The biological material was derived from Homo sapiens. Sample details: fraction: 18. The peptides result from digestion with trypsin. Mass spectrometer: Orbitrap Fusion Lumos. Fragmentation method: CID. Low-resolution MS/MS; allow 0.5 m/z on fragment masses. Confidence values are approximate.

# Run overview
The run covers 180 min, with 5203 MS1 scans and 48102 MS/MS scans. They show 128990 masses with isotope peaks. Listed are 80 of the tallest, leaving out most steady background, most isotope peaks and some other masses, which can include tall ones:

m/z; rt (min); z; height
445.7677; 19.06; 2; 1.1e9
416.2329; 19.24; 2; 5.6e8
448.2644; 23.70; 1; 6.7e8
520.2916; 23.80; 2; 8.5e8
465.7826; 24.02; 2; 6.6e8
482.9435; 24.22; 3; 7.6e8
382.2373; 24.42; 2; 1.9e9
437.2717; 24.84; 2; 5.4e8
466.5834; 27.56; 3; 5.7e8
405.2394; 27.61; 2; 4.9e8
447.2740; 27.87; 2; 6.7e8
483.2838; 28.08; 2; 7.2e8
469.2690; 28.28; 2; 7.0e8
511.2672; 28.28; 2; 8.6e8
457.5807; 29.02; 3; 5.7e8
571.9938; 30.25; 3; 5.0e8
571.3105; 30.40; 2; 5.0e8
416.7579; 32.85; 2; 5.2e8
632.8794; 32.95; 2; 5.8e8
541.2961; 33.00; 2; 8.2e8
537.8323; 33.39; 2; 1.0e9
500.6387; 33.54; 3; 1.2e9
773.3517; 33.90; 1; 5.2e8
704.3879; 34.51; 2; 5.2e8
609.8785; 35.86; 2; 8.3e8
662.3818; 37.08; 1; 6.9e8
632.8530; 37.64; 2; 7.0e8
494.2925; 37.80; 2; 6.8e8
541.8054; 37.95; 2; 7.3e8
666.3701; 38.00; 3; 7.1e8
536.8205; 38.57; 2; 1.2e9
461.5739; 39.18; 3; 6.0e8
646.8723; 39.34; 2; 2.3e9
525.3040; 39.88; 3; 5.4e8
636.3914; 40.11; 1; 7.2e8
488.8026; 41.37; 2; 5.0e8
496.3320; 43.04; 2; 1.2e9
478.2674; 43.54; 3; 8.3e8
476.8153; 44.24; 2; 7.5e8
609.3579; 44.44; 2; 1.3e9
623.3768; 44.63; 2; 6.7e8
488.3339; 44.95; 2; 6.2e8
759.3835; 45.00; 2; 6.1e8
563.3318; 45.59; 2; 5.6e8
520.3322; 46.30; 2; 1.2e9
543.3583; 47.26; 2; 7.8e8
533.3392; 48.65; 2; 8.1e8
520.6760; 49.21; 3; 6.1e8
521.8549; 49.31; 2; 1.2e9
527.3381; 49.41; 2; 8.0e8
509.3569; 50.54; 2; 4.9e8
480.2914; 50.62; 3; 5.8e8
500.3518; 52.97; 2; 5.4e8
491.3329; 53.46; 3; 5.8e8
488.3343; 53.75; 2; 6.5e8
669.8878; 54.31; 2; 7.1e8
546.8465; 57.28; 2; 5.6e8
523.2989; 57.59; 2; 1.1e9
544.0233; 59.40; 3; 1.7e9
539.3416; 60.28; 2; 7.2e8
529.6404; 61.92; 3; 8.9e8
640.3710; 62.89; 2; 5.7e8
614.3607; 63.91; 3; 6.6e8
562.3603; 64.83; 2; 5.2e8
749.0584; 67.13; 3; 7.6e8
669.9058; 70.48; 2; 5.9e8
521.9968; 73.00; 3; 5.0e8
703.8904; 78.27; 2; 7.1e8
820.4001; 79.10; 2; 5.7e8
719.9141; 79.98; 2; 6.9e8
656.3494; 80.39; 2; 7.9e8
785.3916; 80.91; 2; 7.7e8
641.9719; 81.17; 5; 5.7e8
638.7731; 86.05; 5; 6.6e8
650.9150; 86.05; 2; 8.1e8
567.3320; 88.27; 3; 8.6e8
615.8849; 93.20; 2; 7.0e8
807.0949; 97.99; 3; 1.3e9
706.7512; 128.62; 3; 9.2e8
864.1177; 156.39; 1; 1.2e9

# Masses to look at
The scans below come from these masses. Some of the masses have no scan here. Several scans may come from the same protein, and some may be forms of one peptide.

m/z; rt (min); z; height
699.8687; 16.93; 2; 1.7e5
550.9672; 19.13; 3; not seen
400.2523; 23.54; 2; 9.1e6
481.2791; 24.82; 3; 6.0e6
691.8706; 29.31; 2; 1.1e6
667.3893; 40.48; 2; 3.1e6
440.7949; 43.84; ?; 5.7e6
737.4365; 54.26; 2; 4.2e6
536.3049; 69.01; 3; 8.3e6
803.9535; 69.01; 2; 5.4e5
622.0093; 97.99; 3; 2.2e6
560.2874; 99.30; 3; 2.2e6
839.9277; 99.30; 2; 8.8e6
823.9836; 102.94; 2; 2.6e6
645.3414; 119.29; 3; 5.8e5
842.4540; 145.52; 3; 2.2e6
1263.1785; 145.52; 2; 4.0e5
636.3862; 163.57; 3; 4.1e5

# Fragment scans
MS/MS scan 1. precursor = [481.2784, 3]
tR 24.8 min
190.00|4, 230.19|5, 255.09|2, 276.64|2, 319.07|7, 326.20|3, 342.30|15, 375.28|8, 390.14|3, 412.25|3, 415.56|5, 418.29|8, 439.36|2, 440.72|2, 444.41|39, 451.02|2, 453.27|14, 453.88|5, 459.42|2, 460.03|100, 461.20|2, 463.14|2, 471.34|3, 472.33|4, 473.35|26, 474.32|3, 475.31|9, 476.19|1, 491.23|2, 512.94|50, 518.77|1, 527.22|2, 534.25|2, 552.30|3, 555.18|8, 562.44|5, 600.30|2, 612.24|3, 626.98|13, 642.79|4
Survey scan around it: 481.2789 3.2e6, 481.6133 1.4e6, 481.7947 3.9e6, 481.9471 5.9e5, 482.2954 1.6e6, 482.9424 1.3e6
Best candidate: (+42.01)-M(+15.99)EVHGK(+229.16)PK(+229.16) - confident, 99%
From: NOP protein chaperone 1 (NOPCHAP1, Q8N5I9)
Fragment assignments: b1 at 190.00, b2 at 319.07, y5^3 at 342.30, a3 at 390.14, b3 or y7^3 at 418.29, y4^2 at 444.41, y2 at 473.35, y2 isotope at 474.32, p-H2O^3 at 475.31, y5^2 at 512.94, b4 at 555.18, y6^2 at 562.44, b5 at 612.24, y7^2 at 626.98

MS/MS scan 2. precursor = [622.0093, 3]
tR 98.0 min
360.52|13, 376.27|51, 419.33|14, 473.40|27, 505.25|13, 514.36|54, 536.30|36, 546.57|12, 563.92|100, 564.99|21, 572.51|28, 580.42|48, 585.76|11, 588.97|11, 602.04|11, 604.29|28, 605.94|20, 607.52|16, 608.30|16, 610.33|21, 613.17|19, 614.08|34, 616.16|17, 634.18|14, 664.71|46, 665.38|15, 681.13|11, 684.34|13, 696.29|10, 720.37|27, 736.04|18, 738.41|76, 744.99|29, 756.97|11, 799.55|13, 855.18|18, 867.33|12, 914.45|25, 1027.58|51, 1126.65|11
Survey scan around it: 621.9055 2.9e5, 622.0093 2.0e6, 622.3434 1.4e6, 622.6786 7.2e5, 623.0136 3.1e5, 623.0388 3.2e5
Best candidate: (+229.16)-VILEDDLVDSC(+57.02)K(+229.16) - confident, 99%
From: DNA helicase MCM9 (MCM9, Q9NXL9)
Fragment assignments: y1 at 376.27, y5^2 at 419.33, b7-H2O^2 at 505.25, b7^2 at 514.36, y2 at 536.30, b8^2 at 563.92, p-H2O^3 at 616.16, b10^2 at 664.71, b4 at 684.34, y4-H2O at 720.37, b11-H2O^2 at 736.04, y4 at 738.41, b11^2 at 744.99, b5 at 799.55, b6 at 914.45, b7 at 1027.58, b8 at 1126.65

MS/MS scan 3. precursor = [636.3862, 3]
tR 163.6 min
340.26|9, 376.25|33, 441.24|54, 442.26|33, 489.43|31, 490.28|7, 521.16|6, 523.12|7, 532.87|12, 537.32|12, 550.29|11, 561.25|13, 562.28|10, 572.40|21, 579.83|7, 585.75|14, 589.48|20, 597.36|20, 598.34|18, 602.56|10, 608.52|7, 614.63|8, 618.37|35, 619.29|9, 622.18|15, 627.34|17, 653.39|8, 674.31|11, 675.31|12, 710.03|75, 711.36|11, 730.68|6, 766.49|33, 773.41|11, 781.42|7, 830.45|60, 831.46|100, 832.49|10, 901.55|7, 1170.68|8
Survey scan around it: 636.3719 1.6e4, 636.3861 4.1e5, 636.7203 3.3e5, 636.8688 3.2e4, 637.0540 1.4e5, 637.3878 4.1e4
Best candidate: (+229.16)-VFTMQDLLQLIK(+229.16) - probable, 90%
From: Centriole and centriolar satellite protein OFD1 (OFD1, O75665)
Fragment assignments: y1 at 376.25, y2 at 489.43, y2 isotope at 490.28, b7^2 at 532.87, b8^2 at 589.48, y3 at 602.56, b9^2 at 653.39, b10^2 at 710.03, y4 at 730.68, b11^2 at 766.49

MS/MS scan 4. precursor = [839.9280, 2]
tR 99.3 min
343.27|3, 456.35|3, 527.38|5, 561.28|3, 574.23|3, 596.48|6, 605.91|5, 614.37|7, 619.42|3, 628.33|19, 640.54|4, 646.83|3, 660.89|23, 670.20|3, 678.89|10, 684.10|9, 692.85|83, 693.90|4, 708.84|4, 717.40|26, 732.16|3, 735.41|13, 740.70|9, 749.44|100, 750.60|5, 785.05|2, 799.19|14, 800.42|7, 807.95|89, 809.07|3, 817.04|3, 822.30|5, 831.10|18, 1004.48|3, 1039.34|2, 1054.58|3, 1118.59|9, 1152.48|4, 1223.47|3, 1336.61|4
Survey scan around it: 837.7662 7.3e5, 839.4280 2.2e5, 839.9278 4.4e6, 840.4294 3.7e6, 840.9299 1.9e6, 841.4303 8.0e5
Best candidate: (+229.16)-ILALC(+57.02)M(+15.99)GNHELY - confident, 99%
From: Moesin (MSN, P26038) (or a close relative)
Fragment assignments: b1 at 343.27, b2 at 456.35, b3 at 527.38, y4 at 561.28, b9^2 at 628.33, b4 at 640.54, b10^2 at 692.85, b11^2 at 749.44, p-H2O^2 at 831.10, b7 at 1004.48, y8 at 1039.34, b8 at 1118.59, y9 at 1152.48, y10 at 1223.47, y11 at 1336.61

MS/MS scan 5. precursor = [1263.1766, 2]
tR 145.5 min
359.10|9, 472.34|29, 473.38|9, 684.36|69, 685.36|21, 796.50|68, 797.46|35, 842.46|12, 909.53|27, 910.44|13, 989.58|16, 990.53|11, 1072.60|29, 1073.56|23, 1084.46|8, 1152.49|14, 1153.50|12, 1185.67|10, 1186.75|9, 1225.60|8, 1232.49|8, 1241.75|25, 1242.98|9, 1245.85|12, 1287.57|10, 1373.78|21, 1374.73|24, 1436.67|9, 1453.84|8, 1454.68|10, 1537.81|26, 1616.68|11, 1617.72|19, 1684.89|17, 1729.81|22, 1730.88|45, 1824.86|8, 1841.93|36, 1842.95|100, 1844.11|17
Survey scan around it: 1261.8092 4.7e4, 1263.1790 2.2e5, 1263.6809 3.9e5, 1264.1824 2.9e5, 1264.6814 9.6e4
Best candidate: (+229.16)-ELPDGTFYSTLYLPINSPLR - confident, 99%
From: Endoribonuclease Dicer (DICER1, Q9UPY3)
Fragment assignments: b1 at 359.10, b2 or y4 at 472.34, b4 at 684.36, b4 isotope at 685.36, y7 at 796.50, y7 isotope at 797.46, b6 at 842.46, y8 at 909.53, y8 isotope at 910.44, b7 at 989.58, b7 isotope at 990.53, y9 at 1072.60, y9 isotope at 1073.56, y19^2 at 1084.46, b8 at 1152.49, b8 isotope at 1153.50, y10 at 1185.67, y10 isotope at 1186.75, y12 at 1373.78, b11 at 1453.84, b12 at 1616.68, b13 at 1729.81, y16-NH3 at 1824.86, y16 at 1841.93

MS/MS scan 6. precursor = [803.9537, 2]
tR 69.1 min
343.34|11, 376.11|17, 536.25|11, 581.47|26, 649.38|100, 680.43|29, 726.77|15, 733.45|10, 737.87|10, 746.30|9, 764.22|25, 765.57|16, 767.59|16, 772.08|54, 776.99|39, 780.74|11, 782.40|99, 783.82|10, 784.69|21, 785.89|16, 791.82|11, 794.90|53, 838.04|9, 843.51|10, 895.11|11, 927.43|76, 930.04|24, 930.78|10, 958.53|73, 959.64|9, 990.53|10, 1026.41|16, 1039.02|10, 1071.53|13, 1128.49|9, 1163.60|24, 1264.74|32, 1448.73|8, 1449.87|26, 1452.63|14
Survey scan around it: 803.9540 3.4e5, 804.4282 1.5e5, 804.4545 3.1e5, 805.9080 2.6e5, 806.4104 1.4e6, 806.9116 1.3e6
Best candidate: (+229.16)-LTHVYDLC(+57.02)K(+229.16) - confident, 99%
From: DNA-directed RNA polymerase II subunit RPB1 (POLR2A, P24928)
Fragment assignments: b1 at 343.34, y1 at 376.11, y2 at 536.25, b3 at 581.47, y3 at 649.38, b4 at 680.43, y4-H2O at 746.30, p-H2O^2 at 794.90, b5 at 843.51, y5 at 927.43, b6 at 958.53, b6 isotope at 959.64, y6 at 1026.41, b7 at 1071.53, y7 at 1163.60, y8 at 1264.74

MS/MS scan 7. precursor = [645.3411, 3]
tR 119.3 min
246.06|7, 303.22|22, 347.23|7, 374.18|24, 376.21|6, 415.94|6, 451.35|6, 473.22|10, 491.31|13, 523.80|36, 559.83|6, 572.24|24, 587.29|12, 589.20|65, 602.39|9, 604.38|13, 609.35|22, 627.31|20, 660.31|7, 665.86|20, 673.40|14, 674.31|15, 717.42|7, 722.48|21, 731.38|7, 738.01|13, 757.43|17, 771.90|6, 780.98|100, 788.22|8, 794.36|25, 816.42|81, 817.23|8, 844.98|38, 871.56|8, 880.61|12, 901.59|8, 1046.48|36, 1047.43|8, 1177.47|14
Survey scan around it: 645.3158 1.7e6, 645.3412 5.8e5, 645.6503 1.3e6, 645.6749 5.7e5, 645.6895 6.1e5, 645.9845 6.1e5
Best candidate: (+229.16)-TQEQ(+0.98)LALEMAELTAR - likely, 75%; or (+229.16)-TQ(+0.98)EQLALEMAELTAR - unlikely, 20%
From: Moesin (MSN, P26038)
Fragment assignments, assuming the first: y2 at 246.06, a1 at 303.22, y3 at 347.23, b5^2 at 415.94, b6^2 at 451.35, b8^2 or y5-NH3 at 572.24, y5 at 589.20, y11^2 at 609.35, y6 at 660.31, b10^2 at 673.40, y12^2 at 674.31, b4 at 717.42, b11^2 at 738.01, b12^2 at 794.36, b13^2 at 844.98, b14-H2O^2 at 871.56, b14^2 at 880.61, b6 at 901.59

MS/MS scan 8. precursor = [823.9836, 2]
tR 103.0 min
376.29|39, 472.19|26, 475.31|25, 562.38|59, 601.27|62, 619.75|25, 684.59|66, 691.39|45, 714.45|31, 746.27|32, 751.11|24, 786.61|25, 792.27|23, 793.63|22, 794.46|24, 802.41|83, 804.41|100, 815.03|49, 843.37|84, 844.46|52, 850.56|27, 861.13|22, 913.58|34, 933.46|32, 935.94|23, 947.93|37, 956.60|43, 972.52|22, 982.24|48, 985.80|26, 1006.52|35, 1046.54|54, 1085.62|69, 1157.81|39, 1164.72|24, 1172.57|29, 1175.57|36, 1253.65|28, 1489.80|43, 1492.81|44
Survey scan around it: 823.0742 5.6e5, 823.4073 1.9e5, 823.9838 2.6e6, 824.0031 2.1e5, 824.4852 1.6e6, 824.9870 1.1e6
Best candidate: (+229.16)-ELELELESVK(+229.16) - confident, 99%
From: Centriole and centriolar satellite protein OFD1 (OFD1, O75665)
Fragment assignments: y1 at 376.29, b2 at 472.19, y2 at 475.31, y3 at 562.38, b3 at 601.27, y4 at 691.39, b4 at 714.45, y5 at 804.41, p-H2O^2 at 815.03, b5 at 843.37, b5 isotope at 844.46, y6 at 933.46, b6 at 956.60, y7 at 1046.54, b7 at 1085.62, b8 at 1172.57, y8 at 1175.57, b9-H2O at 1253.65

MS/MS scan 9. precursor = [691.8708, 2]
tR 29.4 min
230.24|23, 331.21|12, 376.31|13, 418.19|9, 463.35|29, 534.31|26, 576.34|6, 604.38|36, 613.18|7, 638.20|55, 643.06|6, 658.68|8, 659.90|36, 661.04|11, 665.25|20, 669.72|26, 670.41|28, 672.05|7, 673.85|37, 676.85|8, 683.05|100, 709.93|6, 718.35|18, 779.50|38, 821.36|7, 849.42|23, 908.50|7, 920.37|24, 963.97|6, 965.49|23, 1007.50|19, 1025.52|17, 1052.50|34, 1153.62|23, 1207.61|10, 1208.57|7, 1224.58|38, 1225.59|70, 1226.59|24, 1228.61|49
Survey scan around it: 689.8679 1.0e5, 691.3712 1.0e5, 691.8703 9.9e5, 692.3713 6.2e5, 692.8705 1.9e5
Best candidate: (+229.16)-TSGENMASK(+229.16) - confident, 99%
From: DNA helicase MCM9 (MCM9, Q9NXL9)
Fragment assignments: b1 at 331.21, y1 at 376.31, b2 at 418.19, y2 at 463.35, y3 at 534.31, a4 at 576.34, b4 at 604.38, y4 at 665.25, p-H2O^2 at 683.05, b5 at 718.35, y5 at 779.50, a6 at 821.36, b6 at 849.42, y6 at 908.50, b7 at 920.37, y7 at 965.49, b8 at 1007.50, y8 at 1052.50

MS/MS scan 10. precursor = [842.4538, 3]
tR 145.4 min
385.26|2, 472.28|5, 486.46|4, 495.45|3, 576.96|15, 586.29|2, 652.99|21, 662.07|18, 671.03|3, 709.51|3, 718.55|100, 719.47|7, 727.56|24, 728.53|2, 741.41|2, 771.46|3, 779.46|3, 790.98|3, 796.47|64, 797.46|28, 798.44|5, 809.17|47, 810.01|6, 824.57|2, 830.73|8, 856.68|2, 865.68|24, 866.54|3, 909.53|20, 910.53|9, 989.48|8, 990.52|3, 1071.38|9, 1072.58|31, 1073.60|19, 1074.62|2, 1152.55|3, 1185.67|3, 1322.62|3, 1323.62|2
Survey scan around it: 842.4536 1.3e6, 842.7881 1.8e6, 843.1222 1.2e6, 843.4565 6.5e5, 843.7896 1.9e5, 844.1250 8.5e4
The same neutral mass as scan 5, at another charge and at about the same time. Recurring here: that scan's b7, b8, y7, y8, y9 and y10.
Best candidate: (+229.16)-ELPDGTFYSTLYLPINSPLR - confident, 99%
From: Endoribonuclease Dicer (DICER1, Q9UPY3)
Fragment assignments: y3 at 385.26, b8^2 at 576.96, y5 at 586.29, b10-H2O^2 at 662.07, b10^2 at 671.03, b11-H2O^2 at 718.55, b11^2 at 727.56, b5 at 741.41, y7-NH3 at 779.46, y7 at 796.47, y7 isotope at 797.46, b12^2 at 809.17, b13^2 at 865.68, y8 at 909.53, y8 isotope at 910.53, b7 at 989.48, b7 isotope at 990.52, b17^2 at 1071.38, y9 at 1072.58, y9 isotope at 1073.60, b8 at 1152.55, y10 at 1185.67, b10-H2O at 1322.62, b10-H2O isotope at 1323.62

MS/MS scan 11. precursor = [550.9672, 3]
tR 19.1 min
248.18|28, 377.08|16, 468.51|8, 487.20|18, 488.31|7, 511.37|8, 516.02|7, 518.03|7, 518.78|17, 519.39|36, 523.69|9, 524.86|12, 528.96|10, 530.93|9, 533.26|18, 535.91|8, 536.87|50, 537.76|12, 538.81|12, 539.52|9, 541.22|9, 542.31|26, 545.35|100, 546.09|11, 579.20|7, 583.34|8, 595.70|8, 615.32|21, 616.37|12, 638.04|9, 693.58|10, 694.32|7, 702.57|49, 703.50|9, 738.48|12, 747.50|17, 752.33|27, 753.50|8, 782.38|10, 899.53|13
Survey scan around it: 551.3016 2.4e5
Best candidate: (+229.16)-LQNQSVHQSQPR - probable, 90%
From: DNA helicase MCM9 (MCM9, Q9NXL9)
Fragment assignments: y6^2 at 377.08, y4 at 487.20, y4 isotope at 488.31, b7^2 at 518.78, y9-H2O^2 at 524.86, p-H2O^3 at 545.35, y5 at 615.32, y6 at 752.33, y6 isotope at 753.50, b5-H2O at 782.38, b6 at 899.53

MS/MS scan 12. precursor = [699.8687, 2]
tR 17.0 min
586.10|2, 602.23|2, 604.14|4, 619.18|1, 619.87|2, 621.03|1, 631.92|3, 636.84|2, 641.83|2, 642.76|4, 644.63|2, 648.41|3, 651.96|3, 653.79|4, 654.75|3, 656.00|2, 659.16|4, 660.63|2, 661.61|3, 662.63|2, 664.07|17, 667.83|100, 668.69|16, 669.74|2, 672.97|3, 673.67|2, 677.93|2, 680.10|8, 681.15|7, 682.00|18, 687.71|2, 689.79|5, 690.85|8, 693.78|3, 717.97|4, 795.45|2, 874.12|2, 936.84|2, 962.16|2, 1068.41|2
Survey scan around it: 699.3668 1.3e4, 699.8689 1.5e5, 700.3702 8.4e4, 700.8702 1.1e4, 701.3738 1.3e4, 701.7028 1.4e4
Best candidate: (+229.16)-TSGENM(+15.99)ASK(+229.16) - probable, 90%
From: DNA helicase MCM9 (MCM9, Q9NXL9)
Fragment assignments: b4 at 604.14, y4-NH3 at 664.07, p-H2O^2 at 690.85

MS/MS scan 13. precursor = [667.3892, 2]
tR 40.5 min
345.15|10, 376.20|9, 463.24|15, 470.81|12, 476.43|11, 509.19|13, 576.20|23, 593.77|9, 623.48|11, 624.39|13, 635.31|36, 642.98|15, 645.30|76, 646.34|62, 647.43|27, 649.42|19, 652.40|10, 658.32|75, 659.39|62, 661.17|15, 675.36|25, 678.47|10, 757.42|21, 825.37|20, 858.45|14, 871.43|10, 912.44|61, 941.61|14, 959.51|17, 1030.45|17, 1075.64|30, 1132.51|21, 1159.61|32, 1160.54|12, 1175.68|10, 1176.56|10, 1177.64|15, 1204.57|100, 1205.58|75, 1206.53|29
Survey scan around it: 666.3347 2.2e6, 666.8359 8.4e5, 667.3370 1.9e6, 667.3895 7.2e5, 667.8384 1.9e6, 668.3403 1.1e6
Best candidate: (+229.16)-DSSGVPVSK(+229.16) - confident, 98%
From: NOP protein chaperone 1 (NOPCHAP1, Q8N5I9)
Fragment assignments: b1 at 345.15, y1 at 376.20, y2 at 463.24, b4 at 576.20, p-H2O^2 at 658.32, y4 at 659.39, b5 at 675.36, b7 at 871.43

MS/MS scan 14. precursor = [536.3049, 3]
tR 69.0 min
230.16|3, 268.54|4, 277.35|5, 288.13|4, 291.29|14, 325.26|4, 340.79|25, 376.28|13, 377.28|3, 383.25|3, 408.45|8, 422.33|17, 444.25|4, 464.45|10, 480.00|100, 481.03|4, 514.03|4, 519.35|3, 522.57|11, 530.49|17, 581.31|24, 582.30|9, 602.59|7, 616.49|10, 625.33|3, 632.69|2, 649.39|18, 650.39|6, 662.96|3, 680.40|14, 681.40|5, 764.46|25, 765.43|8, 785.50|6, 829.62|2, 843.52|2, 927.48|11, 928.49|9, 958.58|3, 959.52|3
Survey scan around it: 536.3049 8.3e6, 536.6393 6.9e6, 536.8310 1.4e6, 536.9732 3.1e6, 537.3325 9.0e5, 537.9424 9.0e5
The same neutral mass as scan 6, in a different charge state and at about the same time. The peaks in common include that scan's b3, b4, b5, b6, y1, y3 and y5.
Best candidate: (+229.16)-LTHVYDLC(+57.02)K(+229.16) - confident, 99%
From: DNA-directed RNA polymerase II subunit RPB1 (POLR2A, P24928)
Fragment assignments: b3^2 at 291.29, y3^2 at 325.26, b4^2 at 340.79, y1 at 376.28, y1 isotope at 377.28, b5^2 or y8^3 at 422.33, b2 at 444.25, y5^2 at 464.45, b6^2 at 480.00, y6^2 at 514.03, y2-NH3 at 519.35, p-H2O^3 at 530.49, b3 at 581.31, b8^2 at 616.49, y3 at 649.39, y3 isotope at 650.39, b4 at 680.40, b4 isotope at 681.40, y4 at 764.46, y4 isotope at 765.43, b5 at 843.52, y5 at 927.48, b6 at 958.58

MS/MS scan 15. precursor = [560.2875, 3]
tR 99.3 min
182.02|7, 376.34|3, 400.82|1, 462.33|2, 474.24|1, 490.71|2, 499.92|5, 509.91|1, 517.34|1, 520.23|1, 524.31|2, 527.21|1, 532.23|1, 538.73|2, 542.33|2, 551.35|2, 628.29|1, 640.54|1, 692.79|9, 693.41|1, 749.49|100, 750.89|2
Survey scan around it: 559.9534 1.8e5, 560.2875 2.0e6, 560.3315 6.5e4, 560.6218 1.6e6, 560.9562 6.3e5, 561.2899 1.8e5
Best candidate: (+229.16)-ILALC(+57.02)M(+15.99)GNHELY - probable, 90%
From: Moesin (MSN, P26038) (or a close relative)
Fragment assignments: y1 at 182.02, b10^2 at 692.79, b11^2 at 749.49

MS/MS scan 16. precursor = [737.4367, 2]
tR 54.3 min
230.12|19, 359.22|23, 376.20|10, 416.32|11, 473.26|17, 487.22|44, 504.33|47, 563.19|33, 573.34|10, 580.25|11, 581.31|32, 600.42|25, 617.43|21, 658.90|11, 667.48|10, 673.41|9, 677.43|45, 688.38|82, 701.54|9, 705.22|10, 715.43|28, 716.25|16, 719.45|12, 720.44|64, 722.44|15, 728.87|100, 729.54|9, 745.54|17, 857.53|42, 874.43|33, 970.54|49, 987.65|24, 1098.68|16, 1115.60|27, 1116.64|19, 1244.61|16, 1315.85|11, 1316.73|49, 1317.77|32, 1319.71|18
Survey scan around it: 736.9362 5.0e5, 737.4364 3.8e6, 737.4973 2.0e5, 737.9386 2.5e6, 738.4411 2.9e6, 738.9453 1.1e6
Best candidate: (+229.16)-EQLEQIQK(+229.16) - confident, 99%
From: E3 ubiquitin-protein ligase COP1 (COP1, Q8NHY2)
Fragment assignments: b1 at 359.22, y1 at 376.20, b2 at 487.22, y2 at 504.33, b3 at 600.42, y3 at 617.43, p-H2O^2 at 728.87, b4 at 729.54, y4 at 745.54, b5 at 857.53, y5 at 874.43, b6 at 970.54, y6 at 987.65, b7 at 1098.68, y7 at 1115.60, y7 isotope at 1116.64

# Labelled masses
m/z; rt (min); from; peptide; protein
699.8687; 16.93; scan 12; (+229.16)-TSGENM(+15.99)ASK(+229.16); MCM9
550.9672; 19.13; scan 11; (+229.16)-LQNQSVHQSQPR; MCM9
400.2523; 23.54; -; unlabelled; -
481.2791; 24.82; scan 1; (+42.01)-M(+15.99)EVHGK(+229.16)PK(+229.16); NOPCHAP1
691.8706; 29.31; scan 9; (+229.16)-TSGENMASK(+229.16); MCM9
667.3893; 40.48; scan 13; (+229.16)-DSSGVPVSK(+229.16); NOPCHAP1
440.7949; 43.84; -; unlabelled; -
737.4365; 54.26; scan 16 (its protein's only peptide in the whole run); (+229.16)-EQLEQIQK(+229.16); COP1 (rests on one peptide)
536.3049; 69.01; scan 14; (+229.16)-LTHVYDLC(+57.02)K(+229.16); POLR2A
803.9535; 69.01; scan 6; (+229.16)-LTHVYDLC(+57.02)K(+229.16); POLR2A
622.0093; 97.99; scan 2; (+229.16)-VILEDDLVDSC(+57.02)K(+229.16); MCM9
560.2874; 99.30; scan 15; (+229.16)-ILALC(+57.02)M(+15.99)GNHELY; MSN (or a close relative)
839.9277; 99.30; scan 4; (+229.16)-ILALC(+57.02)M(+15.99)GNHELY; MSN (or a close relative)
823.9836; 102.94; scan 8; (+229.16)-ELELELESVK(+229.16); OFD1
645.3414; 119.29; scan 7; (+229.16)-TQEQ(+0.98)LALEMAELTAR (site uncertain); MSN
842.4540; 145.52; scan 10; (+229.16)-ELPDGTFYSTLYLPINSPLR; DICER1
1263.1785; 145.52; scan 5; (+229.16)-ELPDGTFYSTLYLPINSPLR; DICER1
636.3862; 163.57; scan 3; (+229.16)-VFTMQDLLQLIK(+229.16); OFD1

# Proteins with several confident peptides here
- Scans 1 and 13: 2 peptides of NOP protein chaperone 1 (NOPCHAP1, Q8N5I9). These scans cover residues 1-8 and 19-27 of its 185 residues.
- Scans 2, 9, 11 and 12: 3 peptides of DNA helicase MCM9 (MCM9, Q9NXL9). These scans cover residues 222-233, 655-666 and 767-775 of its 1143 residues.
- Scans 3 and 8: 2 peptides of Centriole and centriolar satellite protein OFD1 (OFD1, O75665). These scans cover residues 105-116 and 405-414 of its 1012 residues.
- Scans 4, 7 and 15: 2 peptides of Moesin (MSN, P26038). These scans cover residues 280-291 and 413-427 of its 577 residues. 1 of the peptides could also come from a close relative.